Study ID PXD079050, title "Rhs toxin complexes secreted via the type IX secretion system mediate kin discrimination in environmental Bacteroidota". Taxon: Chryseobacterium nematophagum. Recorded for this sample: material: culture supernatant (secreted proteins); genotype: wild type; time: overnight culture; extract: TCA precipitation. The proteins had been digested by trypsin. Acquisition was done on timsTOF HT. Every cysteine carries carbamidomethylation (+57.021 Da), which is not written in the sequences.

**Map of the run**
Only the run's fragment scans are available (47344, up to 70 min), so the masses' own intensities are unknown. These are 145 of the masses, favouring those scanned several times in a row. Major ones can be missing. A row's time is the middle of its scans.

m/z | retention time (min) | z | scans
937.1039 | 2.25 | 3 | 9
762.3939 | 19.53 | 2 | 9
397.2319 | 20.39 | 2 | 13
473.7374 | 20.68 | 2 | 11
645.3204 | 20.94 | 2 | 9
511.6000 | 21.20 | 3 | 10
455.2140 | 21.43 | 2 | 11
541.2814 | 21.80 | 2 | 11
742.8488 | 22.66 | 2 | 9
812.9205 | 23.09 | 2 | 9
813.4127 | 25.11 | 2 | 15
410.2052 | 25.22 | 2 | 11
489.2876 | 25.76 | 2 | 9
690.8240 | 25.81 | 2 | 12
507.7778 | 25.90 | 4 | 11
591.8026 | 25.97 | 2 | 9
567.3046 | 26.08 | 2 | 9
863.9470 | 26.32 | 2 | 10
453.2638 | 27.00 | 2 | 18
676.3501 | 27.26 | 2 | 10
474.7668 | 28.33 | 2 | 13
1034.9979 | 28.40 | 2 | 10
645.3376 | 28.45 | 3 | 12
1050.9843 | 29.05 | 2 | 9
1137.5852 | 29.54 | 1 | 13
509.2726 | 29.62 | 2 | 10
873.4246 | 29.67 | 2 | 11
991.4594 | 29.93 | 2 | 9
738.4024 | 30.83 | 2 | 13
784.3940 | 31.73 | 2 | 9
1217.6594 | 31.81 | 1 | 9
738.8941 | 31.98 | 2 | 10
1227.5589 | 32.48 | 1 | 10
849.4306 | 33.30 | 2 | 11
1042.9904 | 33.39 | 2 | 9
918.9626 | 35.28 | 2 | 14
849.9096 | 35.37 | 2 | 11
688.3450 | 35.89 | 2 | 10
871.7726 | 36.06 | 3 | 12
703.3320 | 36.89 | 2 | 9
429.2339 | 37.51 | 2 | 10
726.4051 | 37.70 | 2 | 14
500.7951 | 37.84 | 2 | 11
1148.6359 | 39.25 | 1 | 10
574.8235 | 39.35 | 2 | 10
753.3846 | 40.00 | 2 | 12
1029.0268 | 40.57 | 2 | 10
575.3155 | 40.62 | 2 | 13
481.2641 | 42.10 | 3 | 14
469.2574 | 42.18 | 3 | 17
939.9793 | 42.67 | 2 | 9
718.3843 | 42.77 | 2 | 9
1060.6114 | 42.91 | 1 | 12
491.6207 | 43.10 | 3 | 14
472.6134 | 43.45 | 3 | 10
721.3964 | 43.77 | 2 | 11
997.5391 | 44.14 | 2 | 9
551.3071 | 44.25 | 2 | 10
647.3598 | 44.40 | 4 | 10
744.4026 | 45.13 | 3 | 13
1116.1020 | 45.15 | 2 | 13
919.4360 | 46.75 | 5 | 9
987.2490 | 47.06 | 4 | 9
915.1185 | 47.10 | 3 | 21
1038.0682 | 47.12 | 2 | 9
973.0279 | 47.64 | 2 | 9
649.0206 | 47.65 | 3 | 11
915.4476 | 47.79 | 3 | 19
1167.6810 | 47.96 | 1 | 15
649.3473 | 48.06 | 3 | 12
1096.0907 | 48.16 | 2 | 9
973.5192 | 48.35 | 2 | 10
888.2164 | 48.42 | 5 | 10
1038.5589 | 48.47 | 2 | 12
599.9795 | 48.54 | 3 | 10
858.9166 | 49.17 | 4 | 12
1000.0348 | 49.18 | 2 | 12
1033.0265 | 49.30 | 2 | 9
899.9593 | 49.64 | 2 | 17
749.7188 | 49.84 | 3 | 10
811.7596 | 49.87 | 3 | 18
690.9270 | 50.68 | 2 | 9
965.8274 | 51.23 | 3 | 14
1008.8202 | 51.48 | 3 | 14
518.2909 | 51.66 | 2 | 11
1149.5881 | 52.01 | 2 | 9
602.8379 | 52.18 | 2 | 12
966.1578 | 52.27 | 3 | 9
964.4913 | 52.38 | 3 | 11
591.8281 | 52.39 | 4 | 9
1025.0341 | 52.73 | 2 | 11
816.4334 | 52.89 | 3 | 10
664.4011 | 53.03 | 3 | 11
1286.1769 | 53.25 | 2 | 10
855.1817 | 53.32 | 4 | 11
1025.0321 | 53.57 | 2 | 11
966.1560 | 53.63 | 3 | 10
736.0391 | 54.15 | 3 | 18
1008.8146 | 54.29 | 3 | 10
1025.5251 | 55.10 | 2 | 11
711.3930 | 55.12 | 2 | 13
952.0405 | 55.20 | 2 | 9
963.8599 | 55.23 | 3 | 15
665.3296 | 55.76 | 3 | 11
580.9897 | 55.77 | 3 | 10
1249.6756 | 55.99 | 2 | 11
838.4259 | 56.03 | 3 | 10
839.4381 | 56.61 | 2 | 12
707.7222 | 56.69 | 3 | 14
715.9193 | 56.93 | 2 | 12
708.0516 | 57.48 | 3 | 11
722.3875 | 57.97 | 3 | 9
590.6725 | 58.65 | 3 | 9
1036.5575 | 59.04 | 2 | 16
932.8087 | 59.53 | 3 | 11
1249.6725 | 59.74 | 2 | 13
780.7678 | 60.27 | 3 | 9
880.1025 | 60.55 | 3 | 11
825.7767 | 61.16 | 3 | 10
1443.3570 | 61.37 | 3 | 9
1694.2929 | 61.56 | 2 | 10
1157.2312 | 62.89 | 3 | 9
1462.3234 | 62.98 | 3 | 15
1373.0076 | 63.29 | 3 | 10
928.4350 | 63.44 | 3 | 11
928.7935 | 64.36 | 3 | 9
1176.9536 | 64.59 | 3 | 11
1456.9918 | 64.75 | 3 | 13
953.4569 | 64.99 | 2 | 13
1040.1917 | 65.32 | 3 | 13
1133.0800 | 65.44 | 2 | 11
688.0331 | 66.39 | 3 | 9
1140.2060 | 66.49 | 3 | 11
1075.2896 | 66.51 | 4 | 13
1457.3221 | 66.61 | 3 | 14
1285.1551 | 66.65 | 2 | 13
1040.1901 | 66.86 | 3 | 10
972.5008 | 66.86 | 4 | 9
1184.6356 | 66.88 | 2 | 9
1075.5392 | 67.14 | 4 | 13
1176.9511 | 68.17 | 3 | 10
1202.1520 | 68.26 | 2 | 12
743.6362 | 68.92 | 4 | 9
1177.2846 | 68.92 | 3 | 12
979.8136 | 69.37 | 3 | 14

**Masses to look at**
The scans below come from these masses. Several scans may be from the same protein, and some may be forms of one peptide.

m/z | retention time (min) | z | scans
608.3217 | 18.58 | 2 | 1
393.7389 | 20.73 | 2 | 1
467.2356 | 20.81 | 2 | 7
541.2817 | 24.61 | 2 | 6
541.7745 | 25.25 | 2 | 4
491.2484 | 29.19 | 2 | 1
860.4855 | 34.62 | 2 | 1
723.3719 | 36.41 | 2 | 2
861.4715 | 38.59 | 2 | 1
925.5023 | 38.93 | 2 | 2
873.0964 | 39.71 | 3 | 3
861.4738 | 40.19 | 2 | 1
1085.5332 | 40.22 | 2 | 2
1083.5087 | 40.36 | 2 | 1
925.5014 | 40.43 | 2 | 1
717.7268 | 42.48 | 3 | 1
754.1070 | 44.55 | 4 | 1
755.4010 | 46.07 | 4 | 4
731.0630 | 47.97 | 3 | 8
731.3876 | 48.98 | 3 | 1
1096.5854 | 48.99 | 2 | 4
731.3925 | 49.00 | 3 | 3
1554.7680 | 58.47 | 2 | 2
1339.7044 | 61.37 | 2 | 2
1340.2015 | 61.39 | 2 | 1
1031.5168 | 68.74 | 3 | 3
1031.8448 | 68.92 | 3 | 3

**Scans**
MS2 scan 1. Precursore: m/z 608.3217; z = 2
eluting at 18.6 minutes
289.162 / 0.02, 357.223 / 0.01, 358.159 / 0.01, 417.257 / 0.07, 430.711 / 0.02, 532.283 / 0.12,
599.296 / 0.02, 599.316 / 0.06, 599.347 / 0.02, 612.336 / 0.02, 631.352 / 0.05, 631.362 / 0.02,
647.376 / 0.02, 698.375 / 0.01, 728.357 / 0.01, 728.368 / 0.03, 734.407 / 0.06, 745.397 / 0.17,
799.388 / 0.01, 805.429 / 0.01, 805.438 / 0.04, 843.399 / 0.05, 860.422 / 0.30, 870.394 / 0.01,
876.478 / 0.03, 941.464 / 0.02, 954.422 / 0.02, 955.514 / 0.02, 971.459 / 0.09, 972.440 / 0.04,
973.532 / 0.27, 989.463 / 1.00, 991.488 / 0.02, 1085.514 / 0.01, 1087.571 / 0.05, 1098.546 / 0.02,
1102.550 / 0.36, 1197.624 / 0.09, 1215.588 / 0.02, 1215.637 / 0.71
Ions assigned: 989.463 is y8+; 1215.637 is precursor+; 1102.550 is y9+; 860.422 is y7+; 745.397 is y6+; 532.283 is y4+; 971.459 is y8-H2O+; 417.257 is y3+; 599.316 is precursor-H2O++; 843.399 is y7-NH3+; 631.352 is y5+; 972.440 is y8-NH3+; 728.368 is y6-NH3+; 430.711 is y7++; 289.162 is y2+; 1085.514 is y9-NH3+; 799.388 is b7+; 358.159 is int(IED)
Likeliest peptide: IIEDNVDKNR
Assignment confidence: almost certain
From: 3-oxoacyl-[acyl-carrier-protein] synthase 2 (fabF, A0A3M7L5S0)

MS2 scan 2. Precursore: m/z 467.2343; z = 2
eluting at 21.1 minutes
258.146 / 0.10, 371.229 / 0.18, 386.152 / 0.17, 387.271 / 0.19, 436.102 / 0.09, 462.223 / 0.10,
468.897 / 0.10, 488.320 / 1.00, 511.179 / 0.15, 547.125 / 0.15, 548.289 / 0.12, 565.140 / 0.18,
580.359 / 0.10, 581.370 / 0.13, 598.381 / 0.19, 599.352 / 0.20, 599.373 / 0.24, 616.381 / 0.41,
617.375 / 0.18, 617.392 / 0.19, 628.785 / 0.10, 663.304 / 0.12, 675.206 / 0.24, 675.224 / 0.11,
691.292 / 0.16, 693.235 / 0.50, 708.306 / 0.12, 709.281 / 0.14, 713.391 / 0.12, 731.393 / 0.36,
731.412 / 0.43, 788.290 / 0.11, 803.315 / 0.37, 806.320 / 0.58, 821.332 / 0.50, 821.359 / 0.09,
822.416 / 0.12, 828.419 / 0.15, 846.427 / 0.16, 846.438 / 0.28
Ions assigned: 488.320 is y4+
Likeliest peptide: QDSDSIIR
Assignment confidence: less likely
From: Uncharacterized protein (D1631_12355, A0A3M7TH95), if the peptide is right

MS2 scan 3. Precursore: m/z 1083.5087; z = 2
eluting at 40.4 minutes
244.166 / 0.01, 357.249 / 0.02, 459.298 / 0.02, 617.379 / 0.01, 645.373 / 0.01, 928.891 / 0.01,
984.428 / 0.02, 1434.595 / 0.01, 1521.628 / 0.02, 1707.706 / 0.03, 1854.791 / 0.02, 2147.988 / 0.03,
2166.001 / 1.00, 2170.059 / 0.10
Ions assigned: 2166.001 is precursor+; 1707.706 is y14+; 357.249 is y3+; 1854.791 is y15+; 459.298 is b4+; 1521.628 is y13+; 984.428 is y16++; 645.373 is b5+; 1434.595 is y12+; 617.379 is a5+; 244.166 is y2+
Likeliest peptide: VVIFWSSTCSHCESELPK
Assignment confidence: highly likely
From: TlpA family protein disulfide reductase (D1632_04710, A0A3M7LEG8)

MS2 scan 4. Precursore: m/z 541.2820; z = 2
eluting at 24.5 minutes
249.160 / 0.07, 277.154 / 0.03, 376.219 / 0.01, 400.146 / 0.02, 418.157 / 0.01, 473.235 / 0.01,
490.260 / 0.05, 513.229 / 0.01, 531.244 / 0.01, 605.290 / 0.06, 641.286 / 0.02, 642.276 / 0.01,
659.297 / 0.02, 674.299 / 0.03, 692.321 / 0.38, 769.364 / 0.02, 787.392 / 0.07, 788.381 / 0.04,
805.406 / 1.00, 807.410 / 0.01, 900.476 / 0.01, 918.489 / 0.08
Ions assigned: 805.406 is y7+; 692.321 is y6+; 918.489 is y8+; 249.160 is a2+; 787.392 is y7-H2O+; 605.290 is y5+; 490.260 is y4+; 788.381 is y7-NH3+; 277.154 is b2+; 376.219 is y3+; 900.476 is y8-H2O+; 418.157 is int(SDNT); 473.235 is y4-NH3+
Likeliest peptide: YILSDNTQK
Assignment confidence: almost certain
From: T9SS C-terminal target domain-containing protein (D1632_06785, A0A3M7LBB1)

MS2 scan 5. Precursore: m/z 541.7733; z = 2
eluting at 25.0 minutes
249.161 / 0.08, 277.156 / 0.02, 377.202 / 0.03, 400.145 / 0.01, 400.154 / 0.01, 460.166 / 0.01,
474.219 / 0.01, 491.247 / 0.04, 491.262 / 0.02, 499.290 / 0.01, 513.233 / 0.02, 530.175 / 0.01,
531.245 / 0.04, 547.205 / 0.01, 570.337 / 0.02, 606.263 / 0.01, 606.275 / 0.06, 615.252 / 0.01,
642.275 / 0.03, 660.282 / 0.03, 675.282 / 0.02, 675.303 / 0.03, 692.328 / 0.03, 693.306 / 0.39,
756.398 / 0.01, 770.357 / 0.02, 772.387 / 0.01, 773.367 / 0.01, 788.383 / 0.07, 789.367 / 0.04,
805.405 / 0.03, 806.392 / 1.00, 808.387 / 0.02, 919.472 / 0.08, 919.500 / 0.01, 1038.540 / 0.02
Relative to scan 4, the neutral mass is about 0.98 Da heavier. Shared peaks include scan 4's b2+. Moved by the same mass: that scan's y3+ to 377.202, y4+ to 491.247, y5+ to 606.275, y6+ to 693.306, y7+ to 806.392.
Ions assigned: 806.392 is y7+; 693.306 is y6+; 919.472 is y8+; 249.161 is a2+; 788.383 is y7-H2O+; 606.275 is y5+; 491.247 is y4+; 377.202 is y3+; 675.303 is y6-H2O+; 277.156 is b2+; 460.166 is int(DNTQ(deam)); 474.219 is y4-NH3+
Likeliest peptide: YILSDNTQ(deam)K
Assignment confidence: highly likely
Alternative assignments: YILSDN(deam)TQK [less likely]
From: T9SS C-terminal target domain-containing protein (D1632_06785, A0A3M7LBB1)

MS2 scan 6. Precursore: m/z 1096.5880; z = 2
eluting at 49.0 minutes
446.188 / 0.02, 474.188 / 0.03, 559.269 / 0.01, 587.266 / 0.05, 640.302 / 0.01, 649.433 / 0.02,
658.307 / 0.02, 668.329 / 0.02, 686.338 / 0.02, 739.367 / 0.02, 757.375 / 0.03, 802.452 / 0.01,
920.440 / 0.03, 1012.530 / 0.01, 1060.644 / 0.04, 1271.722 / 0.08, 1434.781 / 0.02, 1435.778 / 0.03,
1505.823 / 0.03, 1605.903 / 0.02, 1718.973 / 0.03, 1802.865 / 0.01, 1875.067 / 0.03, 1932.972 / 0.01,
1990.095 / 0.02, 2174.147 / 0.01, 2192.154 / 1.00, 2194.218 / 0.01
Ions assigned: 2192.154 is precursor+; 587.266 is b6+; 1060.644 is y9+; 757.375 is b8+; 1435.778 is y12+; 920.440 is b9+; 1718.973 is y15+; 474.188 is b5+; 1875.067 is y17+; 686.338 is b7+; 446.188 is a5+; 649.433 is y5+; 739.367 is b8-H2O+; 668.329 is b7-H2O+; 1605.903 is y14+; 1990.095 is y18+; 1932.972 is b18+; 1802.865 is b17-NH3+
Likeliest peptide: SDDGVLVAYPN(deam)PAKDYLIIK
Assignment confidence: highly likely
From: T9SS C-terminal target domain-containing protein (D1632_06785, A0A3M7LBB1)

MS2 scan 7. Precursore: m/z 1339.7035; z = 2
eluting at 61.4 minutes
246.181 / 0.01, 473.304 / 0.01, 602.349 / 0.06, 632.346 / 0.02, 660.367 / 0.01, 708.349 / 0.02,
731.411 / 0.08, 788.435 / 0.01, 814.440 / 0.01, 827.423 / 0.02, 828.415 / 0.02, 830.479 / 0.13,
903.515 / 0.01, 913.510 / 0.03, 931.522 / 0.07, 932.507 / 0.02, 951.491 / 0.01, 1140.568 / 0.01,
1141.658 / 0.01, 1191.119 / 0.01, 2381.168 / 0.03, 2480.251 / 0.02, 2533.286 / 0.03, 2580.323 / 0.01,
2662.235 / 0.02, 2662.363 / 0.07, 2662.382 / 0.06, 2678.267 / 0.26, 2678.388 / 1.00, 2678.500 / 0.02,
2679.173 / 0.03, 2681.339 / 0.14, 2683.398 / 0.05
Ions assigned: 2678.388 is precursor+; 830.479 is b9+; 731.411 is b8+; 931.522 is b10+; 602.349 is y5+; 2381.168 is y22+; 913.510 is b10-H2O+; 2480.251 is y23+; 473.304 is y4+; 1141.658 is b12+; 1140.568 is y21++; 660.367 is b7+; 788.435 is y6+; 951.491 is y7+; 246.181 is y2+
Likeliest peptide: VVVTGFGAVTPIGNNATEYWENLVK
Assignment confidence: almost certain
From: 3-oxoacyl-[acyl-carrier-protein] synthase 2 (fabF, A0A3M7L5S0)

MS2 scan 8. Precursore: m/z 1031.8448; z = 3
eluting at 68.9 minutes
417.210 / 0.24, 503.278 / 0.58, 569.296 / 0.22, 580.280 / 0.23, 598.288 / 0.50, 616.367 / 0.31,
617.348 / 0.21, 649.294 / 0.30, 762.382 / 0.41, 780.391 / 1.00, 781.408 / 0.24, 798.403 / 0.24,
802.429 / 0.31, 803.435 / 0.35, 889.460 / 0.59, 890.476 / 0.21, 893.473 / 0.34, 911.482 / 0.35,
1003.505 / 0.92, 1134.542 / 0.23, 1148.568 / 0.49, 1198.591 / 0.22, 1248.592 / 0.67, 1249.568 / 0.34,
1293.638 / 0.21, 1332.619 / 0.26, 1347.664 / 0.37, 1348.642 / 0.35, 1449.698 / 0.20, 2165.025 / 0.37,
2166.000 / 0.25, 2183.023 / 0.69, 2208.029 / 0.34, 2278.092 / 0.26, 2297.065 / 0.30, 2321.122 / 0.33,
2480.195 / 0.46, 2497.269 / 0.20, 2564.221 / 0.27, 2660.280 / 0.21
Ions assigned: 780.391 is b7-H2O+; 1003.505 is y9+; 2183.023 is y20+; 1248.592 is y11+; 889.460 is y8+; 503.278 is y4+; 598.288 is b5+; 1148.568 is y21++; 1347.664 is y12+; 2165.025 is y20-H2O+; 911.482 is b8+; 893.473 is b8-H2O+; 616.367 is y5+; 802.429 is y7+; 2278.092 is y21-H2O+; 2166.000 is y20-NH3+; 798.403 is b7+; 417.210 is b4-H2O+; 1134.542 is y10+; 580.280 is b5-H2O+; 1198.591 is b11+
Likeliest peptide: SVTFYSILGTQ(deam)VANYTVNMNSGEINIEK
Assignment confidence: more likely than not
Alternative assignments: SVTFYSILGTQVANYTVN(deam)MNSGEINIEK [less likely]
From: T9SS C-terminal target domain-containing protein (D1632_06785, A0A3M7LBB1), if the peptide is right

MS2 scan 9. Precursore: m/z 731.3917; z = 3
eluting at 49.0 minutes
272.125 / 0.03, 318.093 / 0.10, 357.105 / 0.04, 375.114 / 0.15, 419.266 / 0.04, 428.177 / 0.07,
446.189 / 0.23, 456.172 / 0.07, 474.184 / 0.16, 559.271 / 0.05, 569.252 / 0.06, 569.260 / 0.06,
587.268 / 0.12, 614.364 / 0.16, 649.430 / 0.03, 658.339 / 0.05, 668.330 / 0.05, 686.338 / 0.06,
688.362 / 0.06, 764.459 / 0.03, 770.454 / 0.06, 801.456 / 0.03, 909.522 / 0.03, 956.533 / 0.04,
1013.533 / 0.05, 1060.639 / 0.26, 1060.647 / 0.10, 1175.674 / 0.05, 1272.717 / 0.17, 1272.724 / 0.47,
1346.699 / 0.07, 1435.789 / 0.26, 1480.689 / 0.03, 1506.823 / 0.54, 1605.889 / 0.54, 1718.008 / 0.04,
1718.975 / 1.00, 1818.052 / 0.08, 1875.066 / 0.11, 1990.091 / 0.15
The same neutral mass as scan 6, at another charge and at about the same time. Recurring here: that scan's b7+, y5+, y9+, y12+, y14+, y15+, y17+ and y18+.
Ions assigned: 1718.975 is y15+; 1605.889 is y14+; 1506.823 is y13+; 1060.639 is y9+; 1435.789 is y12+; 446.189 is a5+; 1272.717 is y11+; 474.184 is b5+; 1990.091 is y18+; 375.114 is b4+; 587.268 is b6+; 1875.066 is y17+; 318.093 is b3+; 1818.052 is y16+; 456.172 is b5-H2O+; 569.260 is b6-H2O+; 686.338 is b7+; 658.339 is a7+; 559.271 is a6+; 668.330 is b7-H2O+; 1175.674 is y10+; 357.105 is b4-H2O+; 909.522 is y16++; 272.125 is int(DGV); 649.430 is y5+; 764.459 is y6+
Likeliest peptide: SDDGVLVAYPN(deam)PAKDYLIIK
Assignment confidence: almost certain
From: T9SS C-terminal target domain-containing protein (D1632_06785, A0A3M7LBB1)

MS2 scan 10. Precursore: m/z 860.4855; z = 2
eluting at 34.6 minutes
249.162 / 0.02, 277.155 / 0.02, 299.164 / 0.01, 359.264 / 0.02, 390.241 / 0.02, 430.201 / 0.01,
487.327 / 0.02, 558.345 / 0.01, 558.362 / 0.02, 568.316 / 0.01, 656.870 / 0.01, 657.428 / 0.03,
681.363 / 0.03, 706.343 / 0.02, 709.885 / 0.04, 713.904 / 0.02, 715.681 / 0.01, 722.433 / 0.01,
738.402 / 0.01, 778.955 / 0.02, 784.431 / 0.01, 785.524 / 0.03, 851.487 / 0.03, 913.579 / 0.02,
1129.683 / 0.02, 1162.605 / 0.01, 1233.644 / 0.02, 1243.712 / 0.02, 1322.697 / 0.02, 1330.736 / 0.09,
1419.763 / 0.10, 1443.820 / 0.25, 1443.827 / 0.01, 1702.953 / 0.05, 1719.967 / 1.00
Relative to scan 4, this peptide measures about 638.41 Da heavier. Recurring here: that scan's b2+. Moved by the same mass: scan 4's y5+ to 1243.712 (y11+ here), y6+ to 1330.736 (y12+ here), y7+ to 1443.820 (y13+ here).
Ions assigned: 1719.967 is precursor+; 1443.820 is y13+; 1330.736 is y12+; 681.363 is b12++; 851.487 is precursor-H2O++; 657.428 is y6+; 785.524 is y7+; 558.362 is y5+; 778.955 is y14++; 913.579 is y8+; 359.264 is y3+; 277.155 is b2+; 390.241 is b3+; 713.904 is y13-NH3++; 487.327 is y4+; 1233.644 is b11+; 1243.712 is y11+; 706.343 is b6+; 249.162 is a2+; 1162.605 is b10+; 656.870 is y12-H2O++
Likeliest peptide: YILSDNTQKVAQIVK
Assignment confidence: almost certain
From: T9SS C-terminal target domain-containing protein (D1632_06785, A0A3M7LBB1)

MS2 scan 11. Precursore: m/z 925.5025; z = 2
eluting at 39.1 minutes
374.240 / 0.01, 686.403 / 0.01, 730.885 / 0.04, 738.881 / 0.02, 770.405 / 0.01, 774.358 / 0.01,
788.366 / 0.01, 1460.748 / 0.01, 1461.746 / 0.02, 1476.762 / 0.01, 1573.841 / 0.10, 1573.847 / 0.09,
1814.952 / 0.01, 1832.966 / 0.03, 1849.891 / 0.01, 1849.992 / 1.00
Ions assigned: 1849.992 is precursor+; 1573.841 is y14+; 730.885 is y13++; 1461.746 is y13+ M+1; 738.881 is b13++; 1476.762 is b13+; 374.240 is y3+; 1460.748 is y13+
Likeliest peptide: YILSDNTQ(deam)KVAQ(deam)IVKQ
Assignment confidence: less likely
Alternative assignments: YILSDN(deam)TQ(deam)KVAQIVKQ [less likely]; YILSDN(deam)TQKVAQ(deam)IVKQ [less likely]
From: T9SS C-terminal target domain-containing protein (D1632_06785, A0A3M7LBB1), if the peptide is right

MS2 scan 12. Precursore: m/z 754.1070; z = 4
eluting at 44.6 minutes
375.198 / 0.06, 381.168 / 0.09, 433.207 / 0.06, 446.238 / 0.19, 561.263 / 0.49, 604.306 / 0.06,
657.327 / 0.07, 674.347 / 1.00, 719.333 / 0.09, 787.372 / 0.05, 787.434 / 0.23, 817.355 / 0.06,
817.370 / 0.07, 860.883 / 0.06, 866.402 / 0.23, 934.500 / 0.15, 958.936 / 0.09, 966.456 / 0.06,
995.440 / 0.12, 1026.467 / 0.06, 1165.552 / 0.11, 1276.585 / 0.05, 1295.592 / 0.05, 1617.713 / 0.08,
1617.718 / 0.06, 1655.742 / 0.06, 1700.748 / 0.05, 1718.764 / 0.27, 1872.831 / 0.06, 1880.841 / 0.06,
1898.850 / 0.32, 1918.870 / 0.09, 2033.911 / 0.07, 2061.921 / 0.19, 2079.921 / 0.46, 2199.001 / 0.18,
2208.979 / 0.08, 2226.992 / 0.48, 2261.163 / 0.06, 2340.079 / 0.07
Ions assigned: 674.347 is y6+; 561.263 is y5+; 2226.992 is b19+; 2079.921 is b18+; 1898.850 is b17-H2O+; 1718.764 is b15+; 787.434 is y7+; 2061.921 is b18-H2O+; 446.238 is y4+; 2199.001 is a19+; 934.500 is y8+; 381.168 is b3+; 958.936 is b17++; 1617.713 is b14+; 2208.979 is b19-H2O+; 2340.079 is b20+; 817.370 is b7+; 657.327 is y6-NH3+; 375.198 is y3+; 1700.748 is b15-H2O+
Likeliest peptide: GWHSSYVDTYNVHATPTYFILDANNK
Assignment confidence: highly likely
From: TlpA family protein disulfide reductase (D1632_04710, A0A3M7LEG8)

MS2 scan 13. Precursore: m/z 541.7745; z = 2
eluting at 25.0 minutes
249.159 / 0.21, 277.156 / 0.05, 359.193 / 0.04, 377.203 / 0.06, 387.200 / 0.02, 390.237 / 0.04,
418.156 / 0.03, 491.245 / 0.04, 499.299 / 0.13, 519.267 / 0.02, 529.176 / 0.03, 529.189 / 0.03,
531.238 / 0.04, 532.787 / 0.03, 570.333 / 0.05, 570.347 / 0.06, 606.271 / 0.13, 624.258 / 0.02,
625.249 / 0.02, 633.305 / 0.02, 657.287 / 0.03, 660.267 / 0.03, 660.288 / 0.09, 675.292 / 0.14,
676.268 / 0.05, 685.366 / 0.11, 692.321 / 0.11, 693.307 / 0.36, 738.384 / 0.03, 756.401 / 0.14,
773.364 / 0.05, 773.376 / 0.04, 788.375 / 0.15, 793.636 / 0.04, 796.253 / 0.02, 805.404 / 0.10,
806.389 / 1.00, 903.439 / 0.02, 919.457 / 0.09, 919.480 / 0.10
The same precursor as scan 5 and at about the same time. Shared peaks include scan 5's b2+, y3+, y4+, y5+, y6+, y7+ and y8+.
Ions assigned: 806.389 is y7+; 693.307 is y6+; 249.159 is a2+; 788.375 is y7-H2O+; 675.292 is y6-H2O+; 606.271 is y5+; 919.480 is y8+; 377.203 is y3+; 277.156 is b2+; 676.268 is y6-NH3+; 491.245 is y4+; 390.237 is b3+; 359.193 is y3-H2O+; 418.156 is int(SDNT)
Likeliest peptide: YILSDNTQ(deam)K
Assignment confidence: highly likely
From: T9SS C-terminal target domain-containing protein (D1632_06785, A0A3M7LBB1)

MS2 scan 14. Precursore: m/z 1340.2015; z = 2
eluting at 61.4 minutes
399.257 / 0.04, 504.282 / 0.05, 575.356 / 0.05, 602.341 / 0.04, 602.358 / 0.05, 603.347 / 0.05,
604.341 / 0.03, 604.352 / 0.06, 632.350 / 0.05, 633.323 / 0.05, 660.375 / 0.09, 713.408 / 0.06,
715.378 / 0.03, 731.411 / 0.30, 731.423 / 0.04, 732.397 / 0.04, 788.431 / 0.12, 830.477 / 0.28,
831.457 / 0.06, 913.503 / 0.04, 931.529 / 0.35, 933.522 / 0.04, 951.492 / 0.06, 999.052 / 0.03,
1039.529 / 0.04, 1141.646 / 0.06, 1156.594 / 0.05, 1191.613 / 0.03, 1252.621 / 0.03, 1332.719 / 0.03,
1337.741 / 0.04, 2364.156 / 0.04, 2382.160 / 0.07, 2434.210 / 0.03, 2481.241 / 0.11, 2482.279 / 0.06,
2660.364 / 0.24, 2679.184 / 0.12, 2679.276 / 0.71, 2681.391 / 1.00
Against scan 7, the neutral mass is about 1.00 Da heavier. Recurring here: that scan's b7+, b8+, b9+, b10+, b12+, y5+, y6+ and y7+. Moved by the same mass: that scan's y22+ to 2382.160, y23+ to 2481.241.
Ions assigned: 931.529 is b10+; 731.411 is b8+; 830.477 is b9+; 788.431 is y6+; 2481.241 is y23+; 660.375 is b7+; 2382.160 is y22+; 951.492 is y7+; 1141.646 is b12+; 713.408 is b8-H2O+; 602.358 is y5+; 575.356 is a6+; 603.347 is b6+; 399.257 is b4+; 913.503 is b10-H2O+; 2364.156 is y22-H2O+; 1252.621 is y10+; 2434.210 is b23+
Likeliest peptide: VVVTGFGAVTPIGNN(deam)ATEYWENLVK
Assignment confidence: about even
Alternative assignments: VVVTGFGAVTPIGN(deam)NATEYWENLVK [less likely]
From: 3-oxoacyl-[acyl-carrier-protein] synthase 2 (fabF, A0A3M7L5S0)

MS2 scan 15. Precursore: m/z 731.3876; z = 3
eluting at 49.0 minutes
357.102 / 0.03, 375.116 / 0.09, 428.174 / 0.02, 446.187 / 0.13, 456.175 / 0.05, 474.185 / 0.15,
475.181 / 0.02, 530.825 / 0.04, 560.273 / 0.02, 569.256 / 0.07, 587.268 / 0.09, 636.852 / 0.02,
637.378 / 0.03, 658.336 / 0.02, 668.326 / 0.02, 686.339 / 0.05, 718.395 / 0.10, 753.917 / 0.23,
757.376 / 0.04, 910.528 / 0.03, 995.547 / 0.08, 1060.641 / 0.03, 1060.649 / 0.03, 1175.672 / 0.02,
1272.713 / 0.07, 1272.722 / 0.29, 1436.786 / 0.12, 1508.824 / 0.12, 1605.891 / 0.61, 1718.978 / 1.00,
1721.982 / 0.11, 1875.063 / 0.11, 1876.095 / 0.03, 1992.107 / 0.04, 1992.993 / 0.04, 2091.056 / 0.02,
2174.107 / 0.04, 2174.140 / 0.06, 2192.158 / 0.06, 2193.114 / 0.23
The same precursor as scan 9 and at about the same time. Shared peaks include that scan's b6+, b7+, y9+, y10+, y11+, y14+, y15+ and y17+.
Ions assigned: 1718.978 is y15+; 1605.891 is y14+; 1272.722 is y11+; 753.917 is y13++; 474.185 is b5+; 446.187 is a5+; 1875.063 is y17+; 718.395 is y12++; 587.268 is b6+; 375.116 is b4+; 995.547 is y18++; 569.256 is b6-H2O+; 2192.158 is precursor+; 456.175 is b5-H2O+; 686.339 is b7+; 757.376 is b8+; 530.825 is y9++; 1060.641 is y9+; 357.102 is b4-H2O+; 668.326 is b7-H2O+; 1175.672 is y10+
Likeliest peptide: SDDGVLVAYPN(deam)PAKDYLIIK
Assignment confidence: almost certain
From: T9SS C-terminal target domain-containing protein (D1632_06785, A0A3M7LBB1)

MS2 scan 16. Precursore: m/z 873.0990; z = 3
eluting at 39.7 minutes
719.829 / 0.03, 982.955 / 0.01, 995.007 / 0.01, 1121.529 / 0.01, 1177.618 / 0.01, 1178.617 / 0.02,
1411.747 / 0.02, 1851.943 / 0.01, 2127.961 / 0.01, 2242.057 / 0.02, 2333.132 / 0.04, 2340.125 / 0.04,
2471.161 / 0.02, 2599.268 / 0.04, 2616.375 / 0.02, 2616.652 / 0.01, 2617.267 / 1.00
Ions assigned: 2617.267 is precursor+; 2333.132 is y22+; 2340.125 is b24+; 1411.747 is y13+; 2471.161 is b25+; 1178.617 is y11+ M+1; 982.955 is b21++; 2127.961 is b22+; 1177.618 is y11+; 995.007 is y18++; 1851.943 is y17+
Likeliest peptide: GGGLSADAHHMTAPHPEGLGAYLVMK
Assignment confidence: highly likely
From: 3-oxoacyl-[acyl-carrier-protein] synthase 2 (fabF, A0A3M7L5S0)

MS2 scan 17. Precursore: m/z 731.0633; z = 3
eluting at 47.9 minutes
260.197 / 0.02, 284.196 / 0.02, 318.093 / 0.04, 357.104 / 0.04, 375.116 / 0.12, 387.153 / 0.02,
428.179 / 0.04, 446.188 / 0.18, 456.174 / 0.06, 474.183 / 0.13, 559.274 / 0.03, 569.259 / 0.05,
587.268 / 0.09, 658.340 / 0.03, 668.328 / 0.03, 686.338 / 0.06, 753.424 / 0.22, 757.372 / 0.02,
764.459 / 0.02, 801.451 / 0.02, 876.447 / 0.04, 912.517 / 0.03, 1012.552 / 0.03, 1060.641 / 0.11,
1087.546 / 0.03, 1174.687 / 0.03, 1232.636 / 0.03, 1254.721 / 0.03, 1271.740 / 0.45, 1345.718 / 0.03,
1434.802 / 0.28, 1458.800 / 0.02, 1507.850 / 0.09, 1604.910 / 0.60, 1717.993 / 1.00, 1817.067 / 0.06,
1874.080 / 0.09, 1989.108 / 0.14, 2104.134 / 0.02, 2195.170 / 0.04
Relative to scan 15, this peptide measures about 0.97 Da lighter. Shared peaks include scan 15's b4+, b5+, b6+, b7+, b8+ and y9+. Shifted by that mass, divided by the ion's charge: that scan's y10+ to 1174.687, y11+ to 1271.740, y13++ to 753.424, y14+ to 1604.910, y15+ to 1717.993.
Ions assigned: 1717.993 is y15+; 1604.910 is y14+; 1271.740 is y11+; 1434.802 is y12+; 753.424 is y13++; 446.188 is a5+; 1989.108 is y18+; 474.183 is b5+; 375.116 is b4+; 1060.641 is y9+; 587.268 is b6+; 1874.080 is y17+; 686.338 is b7+; 1817.067 is y16+; 456.174 is b5-H2O+; 569.259 is b6-H2O+; 318.093 is b3+; 357.104 is b4-H2O+; 1174.687 is y10+; 559.274 is a6+; 1254.721 is y11-NH3+; 658.340 is a7+; 668.328 is b7-H2O+; 284.196 is int(LVA); 757.372 is b8+; 387.153 is int(DDGV); 2104.134 is y19+; 260.197 is y2+; 764.459 is y6+
Likeliest peptide: SDDGVLVAYPNPAKDYLIIK
Assignment confidence: almost certain
From: T9SS C-terminal target domain-containing protein (D1632_06785, A0A3M7LBB1)

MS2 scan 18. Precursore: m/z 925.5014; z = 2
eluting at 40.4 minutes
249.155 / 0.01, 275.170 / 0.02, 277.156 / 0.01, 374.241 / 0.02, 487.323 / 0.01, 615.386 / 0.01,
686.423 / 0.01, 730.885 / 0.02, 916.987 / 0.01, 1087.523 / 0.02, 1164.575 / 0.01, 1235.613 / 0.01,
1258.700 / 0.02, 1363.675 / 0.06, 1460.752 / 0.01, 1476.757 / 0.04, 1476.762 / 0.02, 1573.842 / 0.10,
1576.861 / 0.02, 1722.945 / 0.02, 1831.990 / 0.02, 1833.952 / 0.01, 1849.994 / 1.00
Relative to scan 13, this peptide measures about 767.45 Da heavier. Shared peaks include that scan's b2+. Shifted by that mass: scan 13's y4+ to 1258.700 (y11+ here), y6+ to 1460.752 (y13+ here), y7+ to 1573.842 (y14+ here).
Ions assigned: 1849.994 is precursor+; 1573.842 is y14+; 1363.675 is b12+; 1476.757 is b13+; 730.885 is y13++; 275.170 is y2+; 374.241 is y3+; 1258.700 is y11+; 916.987 is precursor-NH3++; 1164.575 is b10+; 277.156 is b2+; 249.155 is a2+; 487.323 is y4+; 615.386 is y5+; 686.423 is y6+; 1460.752 is y13+; 1235.613 is b11+
Likeliest peptide: YILSDN(deam)TQ(deam)KVAQIVKQ
Assignment confidence: highly likely
From: T9SS C-terminal target domain-containing protein (D1632_06785, A0A3M7LBB1)

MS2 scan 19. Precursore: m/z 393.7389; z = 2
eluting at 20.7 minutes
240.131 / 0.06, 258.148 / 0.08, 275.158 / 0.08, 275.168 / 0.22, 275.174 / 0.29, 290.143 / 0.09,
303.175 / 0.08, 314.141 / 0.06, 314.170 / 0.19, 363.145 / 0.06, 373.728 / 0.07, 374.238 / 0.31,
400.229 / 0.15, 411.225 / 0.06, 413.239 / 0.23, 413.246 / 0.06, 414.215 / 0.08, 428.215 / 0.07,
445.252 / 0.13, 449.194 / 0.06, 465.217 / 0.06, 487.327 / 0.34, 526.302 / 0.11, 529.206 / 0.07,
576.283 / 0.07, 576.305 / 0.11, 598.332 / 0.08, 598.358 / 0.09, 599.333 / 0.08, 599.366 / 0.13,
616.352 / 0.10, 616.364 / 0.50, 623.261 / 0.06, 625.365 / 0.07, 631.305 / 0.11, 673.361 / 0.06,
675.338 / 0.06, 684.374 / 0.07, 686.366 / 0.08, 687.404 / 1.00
Compared with scan 18, this peptide measures about 1063.53 Da lighter. The peaks in common include that scan's y2+, y3+ and y4+. Moved by the same mass: that scan's b13+ to 413.239 (b4+ here).
Ions assigned: 687.404 is y6+; 616.364 is y5+; 487.327 is y4+; 374.238 is y3+; 275.174 is y2+; 413.239 is b4+; 314.170 is int(AQ(deam)I); 599.333 is y5-NH3+; 258.148 is y2-NH3+
Likeliest peptide: VAQ(deam)IVKQ
Assignment confidence: almost certain
From: T9SS C-terminal target domain-containing protein (D1632_06785, A0A3M7LBB1)

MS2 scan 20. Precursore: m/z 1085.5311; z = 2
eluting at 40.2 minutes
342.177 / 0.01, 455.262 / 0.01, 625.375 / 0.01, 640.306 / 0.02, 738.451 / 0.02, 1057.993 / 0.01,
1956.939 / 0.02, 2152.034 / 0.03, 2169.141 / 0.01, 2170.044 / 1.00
Ions assigned: 2170.044 is precursor+; 1956.939 is y17+; 640.306 is y5+; 738.451 is b7+; 342.177 is b3+; 455.262 is b4+
Likeliest peptide: NVQIIGLSMDTDKN(deam)SYTNR
Assignment confidence: more likely than not
Alternative assignments: NVQIIGLSMDTDKNSYTNR at M+1 [less likely]
From: TlpA family protein disulfide reductase (D1632_04710, A0A3M7LEG8), if the peptide is right

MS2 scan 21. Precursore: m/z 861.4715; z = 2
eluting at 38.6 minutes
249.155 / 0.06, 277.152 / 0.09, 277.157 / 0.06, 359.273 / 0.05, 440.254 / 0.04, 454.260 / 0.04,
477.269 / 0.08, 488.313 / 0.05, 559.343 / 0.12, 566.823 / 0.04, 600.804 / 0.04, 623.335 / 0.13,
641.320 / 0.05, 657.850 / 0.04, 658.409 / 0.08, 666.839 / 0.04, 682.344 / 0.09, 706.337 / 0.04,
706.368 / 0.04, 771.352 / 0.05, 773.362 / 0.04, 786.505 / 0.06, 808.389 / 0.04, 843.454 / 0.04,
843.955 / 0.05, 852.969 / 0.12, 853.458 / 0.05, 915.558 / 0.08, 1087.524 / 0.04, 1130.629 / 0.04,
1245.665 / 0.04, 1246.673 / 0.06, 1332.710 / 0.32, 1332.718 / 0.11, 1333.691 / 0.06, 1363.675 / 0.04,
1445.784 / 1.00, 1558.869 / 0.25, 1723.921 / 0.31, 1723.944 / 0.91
Compared with scan 10, this peptide measures about 1.97 Da heavier. The peaks in common include that scan's b2+ and b6+. Moved by the same mass, divided by the ion's charge: scan 10's b12++ to 682.344, y8+ to 915.558, y11+ to 1245.665, y12+ to 1332.710, y13+ to 1445.784.
Ions assigned: 1445.784 is y13+; 1332.710 is y12+; 1558.869 is y14+; 623.335 is y11++; 559.343 is y5+; 852.969 is precursor-NH3++; 682.344 is b12++; 915.558 is y8+; 477.269 is b4+; 658.409 is y6+; 277.157 is b2+; 1246.673 is y11+ M+1; 786.505 is y7+; 488.313 is y4+; 1363.675 is b12+; 1130.629 is y10+; 1245.665 is y11+; 657.850 is y12-H2O++; 706.337 is b6+
Likeliest peptide: YILSDNTQ(deam)KVAQ(deam)IVK
Assignment confidence: almost certain
From: T9SS C-terminal target domain-containing protein (D1632_06785, A0A3M7LBB1)

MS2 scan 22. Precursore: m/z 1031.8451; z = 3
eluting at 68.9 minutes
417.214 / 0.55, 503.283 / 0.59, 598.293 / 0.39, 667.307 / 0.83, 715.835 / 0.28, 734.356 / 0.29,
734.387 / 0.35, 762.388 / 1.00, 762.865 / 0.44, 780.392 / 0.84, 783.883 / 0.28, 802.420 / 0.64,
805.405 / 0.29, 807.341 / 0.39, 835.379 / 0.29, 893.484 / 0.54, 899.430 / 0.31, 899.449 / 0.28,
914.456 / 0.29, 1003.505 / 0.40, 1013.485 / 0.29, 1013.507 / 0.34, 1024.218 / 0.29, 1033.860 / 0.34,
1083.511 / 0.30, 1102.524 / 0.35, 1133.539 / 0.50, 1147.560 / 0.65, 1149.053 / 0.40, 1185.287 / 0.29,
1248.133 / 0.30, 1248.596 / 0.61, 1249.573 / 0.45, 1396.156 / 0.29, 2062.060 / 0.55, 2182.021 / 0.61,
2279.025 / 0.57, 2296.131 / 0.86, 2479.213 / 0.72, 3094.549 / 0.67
Ions assigned: 2296.131 is y21+; 780.392 is b7-H2O+; 667.307 is b6-H2O+; 2479.213 is y23-NH3+; 802.420 is y7+; 1248.596 is y11+; 503.283 is y4+; 417.214 is b4-H2O+; 893.484 is b8-H2O+; 1003.505 is y9+; 598.293 is b5+; 899.430 is y16++; 1083.511 is y20-NH3++
Likeliest peptide: SVTFYSILGTQVAN(deam)YTVNMNSGEINIEK
Assignment confidence: less likely
Alternative assignments: SVTFYSILGTQVANYTVNMNSGEINIEK at M+1 [less likely]; SVTFYSILGTQ(deam)VANYTVNMNSGEINIEK [less likely]; SVTFYSILGTQVANYTVN(deam)MNSGEINIEK [less likely]
From: T9SS C-terminal target domain-containing protein (D1632_06785, A0A3M7LBB1)

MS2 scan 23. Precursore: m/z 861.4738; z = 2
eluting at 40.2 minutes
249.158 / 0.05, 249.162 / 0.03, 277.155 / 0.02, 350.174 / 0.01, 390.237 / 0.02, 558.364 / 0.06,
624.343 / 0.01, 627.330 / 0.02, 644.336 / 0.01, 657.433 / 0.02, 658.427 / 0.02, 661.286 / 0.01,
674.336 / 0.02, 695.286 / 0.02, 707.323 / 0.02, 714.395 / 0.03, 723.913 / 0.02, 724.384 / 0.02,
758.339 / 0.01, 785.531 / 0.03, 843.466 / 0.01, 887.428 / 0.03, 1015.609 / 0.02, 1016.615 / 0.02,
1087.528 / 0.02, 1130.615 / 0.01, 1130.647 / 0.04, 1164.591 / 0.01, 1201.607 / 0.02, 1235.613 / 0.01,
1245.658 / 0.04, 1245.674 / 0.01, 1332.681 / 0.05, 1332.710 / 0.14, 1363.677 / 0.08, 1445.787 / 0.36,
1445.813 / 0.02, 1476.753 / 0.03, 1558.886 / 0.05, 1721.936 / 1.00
The same precursor as scan 21, but 2 min later. A modification may sit on another residue here, which would move the fragments between the two sites. The peaks in common include scan 21's b2+, b12+, y10+, y11+, y12+, y13+ and y14+.
Ions assigned: 1721.936 is precursor+; 1445.787 is y13+; 1332.710 is y12+; 1363.677 is b12+; 558.364 is y5+; 1558.886 is y14+; 249.158 is a2+; 1130.647 is y10+; 785.531 is y7+; 714.395 is y13-H2O++; 1476.753 is b13+; 657.433 is y6+; 277.155 is b2+; 390.237 is b3+; 707.323 is b6+; 1016.615 is y9+ M+1; 1015.609 is y9+; 1245.674 is y11+; 1164.591 is b10+; 1235.613 is b11+
Likeliest peptide: YILSDN(deam)TQ(deam)KVAQIVK
Assignment confidence: almost certain
From: T9SS C-terminal target domain-containing protein (D1632_06785, A0A3M7LBB1)

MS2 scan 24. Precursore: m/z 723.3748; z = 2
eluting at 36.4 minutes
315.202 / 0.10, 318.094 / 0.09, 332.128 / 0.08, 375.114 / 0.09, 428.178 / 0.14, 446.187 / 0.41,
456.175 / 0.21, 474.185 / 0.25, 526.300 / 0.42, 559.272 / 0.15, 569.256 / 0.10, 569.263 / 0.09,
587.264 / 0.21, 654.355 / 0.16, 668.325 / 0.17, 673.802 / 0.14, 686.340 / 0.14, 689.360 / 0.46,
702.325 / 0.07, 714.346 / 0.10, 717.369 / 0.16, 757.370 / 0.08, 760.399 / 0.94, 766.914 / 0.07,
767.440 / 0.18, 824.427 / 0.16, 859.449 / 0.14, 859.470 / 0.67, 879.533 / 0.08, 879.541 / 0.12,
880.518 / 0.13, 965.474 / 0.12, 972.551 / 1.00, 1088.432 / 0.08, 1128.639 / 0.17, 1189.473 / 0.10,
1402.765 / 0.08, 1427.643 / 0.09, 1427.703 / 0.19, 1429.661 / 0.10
Against scan 17, this peptide measures about 745.43 Da lighter. Recurring here: scan 17's b3+, b4+, b5+, b6+, b7+ and b8+. Shifted by that mass: that scan's y9+ to 315.202 (y3+ here), y11+ to 526.300 (y5+ here), y12+ to 689.360 (y6+ here), y14+ to 859.470 (y8+ here), y15+ to 972.551 (y9+ here).
Ions assigned: 972.551 is y9+; 760.399 is y7+; 859.470 is y8+; 689.360 is y6+; 526.300 is y5+; 446.187 is a5+; 474.185 is b5+; 587.264 is b6+; 456.175 is b5-H2O+; 668.325 is b7-H2O+; 1128.639 is y11+; 559.272 is a6+; 686.340 is b7+; 315.202 is y3+; 569.256 is b6-H2O+; 318.094 is b3+; 375.114 is b4+; 757.370 is b8+
Likeliest peptide: SDDGVLVAYPNPAK
Assignment confidence: almost certain
From: T9SS C-terminal target domain-containing protein (D1632_06785, A0A3M7LBB1)

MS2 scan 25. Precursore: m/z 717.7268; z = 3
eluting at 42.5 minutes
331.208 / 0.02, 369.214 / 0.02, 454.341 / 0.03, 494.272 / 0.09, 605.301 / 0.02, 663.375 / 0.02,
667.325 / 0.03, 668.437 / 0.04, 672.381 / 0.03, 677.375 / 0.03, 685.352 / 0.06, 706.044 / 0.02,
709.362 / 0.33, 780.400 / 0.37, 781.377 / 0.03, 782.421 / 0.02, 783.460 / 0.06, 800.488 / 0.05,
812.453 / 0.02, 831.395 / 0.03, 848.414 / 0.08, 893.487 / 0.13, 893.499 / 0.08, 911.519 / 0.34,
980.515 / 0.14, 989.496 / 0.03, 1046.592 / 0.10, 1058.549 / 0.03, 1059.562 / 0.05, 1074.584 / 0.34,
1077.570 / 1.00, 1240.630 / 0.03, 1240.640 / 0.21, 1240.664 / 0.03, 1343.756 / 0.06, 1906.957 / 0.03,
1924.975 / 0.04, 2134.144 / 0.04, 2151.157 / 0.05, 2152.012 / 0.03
Ions assigned: 1077.570 is y10+; 780.400 is y7+; 911.519 is b8+; 1074.584 is b9+; 709.362 is y6+; 980.515 is y9+; 893.487 is y8+; 1046.592 is a9+; 494.272 is y4+; 783.460 is b7+; 1059.562 is y10-H2O+; 1924.975 is y17+; 668.437 is b6+; 1906.957 is y17-H2O+; 1240.630 is y11+; 454.341 is b4+; 677.375 is b12-H2O++; 1240.664 is b11-H2O+; 605.301 is y5-NH3+; 369.214 is int(PSIA); 331.208 is y3+
Likeliest peptide: IIKVDVDQYPSIASQYGVR
Assignment confidence: almost certain
From: Thioredoxin (D1632_01380, A0A3M7LEZ3)

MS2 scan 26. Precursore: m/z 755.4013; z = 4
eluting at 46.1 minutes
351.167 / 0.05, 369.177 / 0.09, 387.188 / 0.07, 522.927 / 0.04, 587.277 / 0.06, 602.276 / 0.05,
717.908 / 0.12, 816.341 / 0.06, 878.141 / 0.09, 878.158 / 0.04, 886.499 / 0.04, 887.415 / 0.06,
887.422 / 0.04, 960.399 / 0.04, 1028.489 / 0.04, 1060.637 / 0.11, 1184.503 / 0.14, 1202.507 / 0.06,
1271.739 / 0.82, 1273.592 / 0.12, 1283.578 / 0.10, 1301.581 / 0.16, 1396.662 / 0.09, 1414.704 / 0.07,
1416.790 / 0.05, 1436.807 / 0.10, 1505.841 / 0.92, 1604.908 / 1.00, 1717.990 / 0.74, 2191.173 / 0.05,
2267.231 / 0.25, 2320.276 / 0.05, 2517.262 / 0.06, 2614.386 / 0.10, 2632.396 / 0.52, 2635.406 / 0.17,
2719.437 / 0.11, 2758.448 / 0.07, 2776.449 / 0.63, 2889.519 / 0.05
Compared with scan 17, the neutral mass is about 827.41 Da heavier. Recurring here: that scan's y9+, y11+, y14+ and y15+. Shifted by that mass: that scan's b4+ to 1202.507 (b12+ here), b5+ to 1301.581 (b13+ here).
Ions assigned: 1604.908 is y14+; 1505.841 is y13+; 1271.739 is y11+; 1717.990 is y15+; 2776.449 is y26+; 2632.396 is y24+; 1301.581 is b13+; 1184.503 is b12-H2O+; 1273.592 is a13+; 717.908 is y12++; 2719.437 is y25+; 1060.637 is y9+; 1283.578 is b13-H2O+; 2614.386 is y24-H2O+; 1396.662 is b14-H2O+; 369.177 is b4-H2O+; 878.141 is y24+++; 387.188 is b4+; 2758.448 is y26-H2O+; 1202.507 is b12+; 2889.519 is y27+; 1416.790 is y12-H2O+; 2191.173 is y20+; 1028.489 is b20++
Likeliest peptide: ELGSPSQ(deam)KSDDGVLVAYPNPAKDYLIIK
Assignment confidence: more likely than not
From: T9SS C-terminal target domain-containing protein (D1632_06785, A0A3M7LBB1), if the peptide is right

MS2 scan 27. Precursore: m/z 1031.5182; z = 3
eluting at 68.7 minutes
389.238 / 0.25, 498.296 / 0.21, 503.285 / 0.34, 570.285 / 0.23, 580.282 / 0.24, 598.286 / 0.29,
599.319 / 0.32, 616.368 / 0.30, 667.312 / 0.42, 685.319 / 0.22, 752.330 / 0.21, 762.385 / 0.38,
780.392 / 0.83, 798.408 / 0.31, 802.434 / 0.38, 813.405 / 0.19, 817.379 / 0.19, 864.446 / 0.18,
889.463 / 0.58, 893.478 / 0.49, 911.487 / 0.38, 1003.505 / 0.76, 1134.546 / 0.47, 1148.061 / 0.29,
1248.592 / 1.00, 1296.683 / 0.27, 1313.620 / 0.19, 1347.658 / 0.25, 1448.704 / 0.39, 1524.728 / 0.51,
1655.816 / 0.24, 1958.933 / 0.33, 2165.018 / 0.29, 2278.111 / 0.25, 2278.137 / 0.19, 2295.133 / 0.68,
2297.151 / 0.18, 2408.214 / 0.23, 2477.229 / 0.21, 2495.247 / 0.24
Ions assigned: 1248.592 is y11+; 780.392 is b7-H2O+; 1003.505 is y9+; 2295.133 is y21+; 889.463 is y8+; 893.478 is b8-H2O+; 1134.546 is y10+; 667.312 is b6-H2O+; 1448.704 is y13+; 911.487 is b8+; 802.434 is y7+; 503.285 is y4+; 798.408 is b7+; 616.368 is y5+; 598.286 is b5+; 1148.061 is y21++; 2165.018 is y20-NH3+; 1296.683 is b12+; 2278.111 is y21-NH3+; 1347.658 is y12+; 389.238 is y3+; 580.282 is b5-H2O+; 2495.247 is y23+; 2408.214 is y22+; 685.319 is b6+; 2477.229 is y23-H2O+
Likeliest peptide: SVTFYSILGTQVANYTVNMNSGEINIEK
Assignment confidence: almost certain
From: T9SS C-terminal target domain-containing protein (D1632_06785, A0A3M7LBB1)

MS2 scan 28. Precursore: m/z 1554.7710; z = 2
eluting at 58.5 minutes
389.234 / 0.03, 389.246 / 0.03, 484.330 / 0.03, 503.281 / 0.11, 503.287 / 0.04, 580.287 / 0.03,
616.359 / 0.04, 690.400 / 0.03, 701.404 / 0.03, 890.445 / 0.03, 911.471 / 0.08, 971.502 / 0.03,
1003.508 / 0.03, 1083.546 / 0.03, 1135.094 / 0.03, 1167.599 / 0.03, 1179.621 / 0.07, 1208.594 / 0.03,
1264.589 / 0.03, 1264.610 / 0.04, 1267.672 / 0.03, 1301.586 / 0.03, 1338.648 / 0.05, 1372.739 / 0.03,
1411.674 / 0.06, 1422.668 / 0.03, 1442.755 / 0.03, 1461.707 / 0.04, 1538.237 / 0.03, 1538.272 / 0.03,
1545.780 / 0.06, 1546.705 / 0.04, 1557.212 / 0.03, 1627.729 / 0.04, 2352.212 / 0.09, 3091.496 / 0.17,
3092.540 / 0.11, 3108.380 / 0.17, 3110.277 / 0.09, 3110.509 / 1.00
Relative to scan 27, this peptide measures about 15.99 Da heavier. Recurring here: that scan's b8+, y3+, y4+, y5+ and y9+. Shifted by that mass: scan 27's y11+ to 1264.589.
Ions assigned: 503.281 is y4+; 911.471 is b8+; 1179.621 is b11-H2O+; 1545.780 is precursor-H2O++; 616.359 is y5+; 1461.707 is y26++; 1003.508 is y9+; 580.287 is b5-H2O+; 389.234 is y3+; 1264.589 is y11+
Likeliest peptide: SVTFYSILGTQVANYTVNM(ox)NSGEINIEK
Assignment confidence: highly likely
From: T9SS C-terminal target domain-containing protein (D1632_06785, A0A3M7LBB1)

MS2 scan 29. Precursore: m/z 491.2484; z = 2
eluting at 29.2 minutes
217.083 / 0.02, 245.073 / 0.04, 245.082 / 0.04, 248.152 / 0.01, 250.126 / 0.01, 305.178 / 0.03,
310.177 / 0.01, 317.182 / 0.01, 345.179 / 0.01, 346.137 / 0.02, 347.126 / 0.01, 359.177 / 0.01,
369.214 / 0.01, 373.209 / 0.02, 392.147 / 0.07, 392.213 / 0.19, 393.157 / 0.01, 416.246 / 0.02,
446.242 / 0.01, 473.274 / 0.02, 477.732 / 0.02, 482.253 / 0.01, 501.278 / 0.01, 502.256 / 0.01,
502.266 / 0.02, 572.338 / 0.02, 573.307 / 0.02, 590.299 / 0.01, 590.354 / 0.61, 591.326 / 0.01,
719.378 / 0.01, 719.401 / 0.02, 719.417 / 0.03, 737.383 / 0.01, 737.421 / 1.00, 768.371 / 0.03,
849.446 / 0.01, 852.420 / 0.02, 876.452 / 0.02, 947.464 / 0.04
Ions assigned: 737.421 is y6+; 590.354 is y5+; 392.147 is b3+; 719.417 is y6-H2O+; 217.083 is a2+; 572.338 is y5-H2O+; 473.274 is y4-H2O+; 345.179 is y3-H2O+; 369.214 is y6++
Likeliest peptide: EDFVKESK
Assignment confidence: more likely than not
From: Uncharacterized protein (D1632_00280, A0A3M7LEX2), if the peptide is right

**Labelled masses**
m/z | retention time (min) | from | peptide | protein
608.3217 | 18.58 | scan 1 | IIEDNVDKNR | fabF
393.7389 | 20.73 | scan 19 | VAQ(deam)IVKQ | T9SS C-terminal target domain-containing protein (A0A3M7LBB1)
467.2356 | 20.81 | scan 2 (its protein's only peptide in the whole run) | QDSDSIIR (only a guess) | Uncharacterized protein (A0A3M7TH95), if the peptide is right (rests on one peptide)
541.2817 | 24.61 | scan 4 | YILSDNTQK | T9SS C-terminal target domain-containing protein (A0A3M7LBB1)
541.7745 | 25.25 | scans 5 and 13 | YILSDNTQ(deam)K | T9SS C-terminal target domain-containing protein (A0A3M7LBB1)
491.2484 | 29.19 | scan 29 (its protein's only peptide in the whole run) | EDFVKESK (uncertain) | Uncharacterized protein (A0A3M7LEX2), if the peptide is right (rests on one peptide)
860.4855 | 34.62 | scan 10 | YILSDNTQKVAQIVK | T9SS C-terminal target domain-containing protein (A0A3M7LBB1)
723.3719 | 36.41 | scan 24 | SDDGVLVAYPNPAK | T9SS C-terminal target domain-containing protein (A0A3M7LBB1)
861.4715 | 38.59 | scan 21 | YILSDNTQ(deam)KVAQ(deam)IVK | T9SS C-terminal target domain-containing protein (A0A3M7LBB1)
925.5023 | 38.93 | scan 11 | YILSDNTQ(deam)KVAQ(deam)IVKQ (only a guess) | T9SS C-terminal target domain-containing protein (A0A3M7LBB1), if the peptide is right
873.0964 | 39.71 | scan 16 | GGGLSADAHHMTAPHPEGLGAYLVMK | fabF
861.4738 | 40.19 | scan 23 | YILSDN(deam)TQ(deam)KVAQIVK | T9SS C-terminal target domain-containing protein (A0A3M7LBB1)
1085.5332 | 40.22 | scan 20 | NVQIIGLSMDTDKN(deam)SYTNR (uncertain) | TlpA family protein disulfide reductase (A0A3M7LEG8), if the peptide is right
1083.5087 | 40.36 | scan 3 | VVIFWSSTCSHCESELPK | TlpA family protein disulfide reductase (A0A3M7LEG8)
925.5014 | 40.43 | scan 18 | YILSDN(deam)TQ(deam)KVAQIVKQ | T9SS C-terminal target domain-containing protein (A0A3M7LBB1)
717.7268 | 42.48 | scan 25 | IIKVDVDQYPSIASQYGVR | Thioredoxin (A0A3M7LEZ3)
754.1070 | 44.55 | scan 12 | GWHSSYVDTYNVHATPTYFILDANNK | TlpA family protein disulfide reductase (A0A3M7LEG8)
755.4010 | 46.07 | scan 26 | ELGSPSQ(deam)KSDDGVLVAYPNPAKDYLIIK (uncertain) | T9SS C-terminal target domain-containing protein (A0A3M7LBB1), if the peptide is right
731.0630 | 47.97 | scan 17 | SDDGVLVAYPNPAKDYLIIK | T9SS C-terminal target domain-containing protein (A0A3M7LBB1)
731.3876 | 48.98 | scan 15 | SDDGVLVAYPN(deam)PAKDYLIIK | T9SS C-terminal target domain-containing protein (A0A3M7LBB1)
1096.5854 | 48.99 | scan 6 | SDDGVLVAYPN(deam)PAKDYLIIK | T9SS C-terminal target domain-containing protein (A0A3M7LBB1)
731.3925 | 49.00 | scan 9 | SDDGVLVAYPN(deam)PAKDYLIIK | T9SS C-terminal target domain-containing protein (A0A3M7LBB1)
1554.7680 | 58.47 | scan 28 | SVTFYSILGTQVANYTVNM(ox)NSGEINIEK | T9SS C-terminal target domain-containing protein (A0A3M7LBB1)
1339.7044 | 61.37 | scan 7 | VVVTGFGAVTPIGNNATEYWENLVK | fabF
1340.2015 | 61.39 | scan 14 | VVVTGFGAVTPIGNN(deam)ATEYWENLVK (site uncertain) | fabF
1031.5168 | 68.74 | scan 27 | SVTFYSILGTQVANYTVNMNSGEINIEK | T9SS C-terminal target domain-containing protein (A0A3M7LBB1)
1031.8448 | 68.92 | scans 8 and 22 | SVTFYSILGTQ(deam)VANYTVNMNSGEINIEK (uncertain) | T9SS C-terminal target domain-containing protein (A0A3M7LBB1), if the peptide is right

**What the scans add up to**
- Scans 1, 7, 14 and 16: 3 peptides of 3-oxoacyl-[acyl-carrier-protein] synthase 2 (fabF, A0A3M7L5S0). These scans cover residues 6-30, 91-100 and 260-285 of its 414 residues.
- Scans 3 and 12: 2 peptides of TlpA family protein disulfide reductase (D1632_04710, A0A3M7LEG8). These scans cover residues 324-341 and 385-410 of its 428 residues. Scan 20 may belong here too.
- Scans 4, 5, 6, 9, 10, 13, 15, 17, 18, 19, 21, 22, 23, 24, 27 and 28: 7 peptides of T9SS C-terminal target domain-containing protein (D1632_06785, A0A3M7LBB1). These scans cover residues 35-54, 64-91 and 101-116 of its 116 residues. Scans 8, 11 and 26 may belong here too.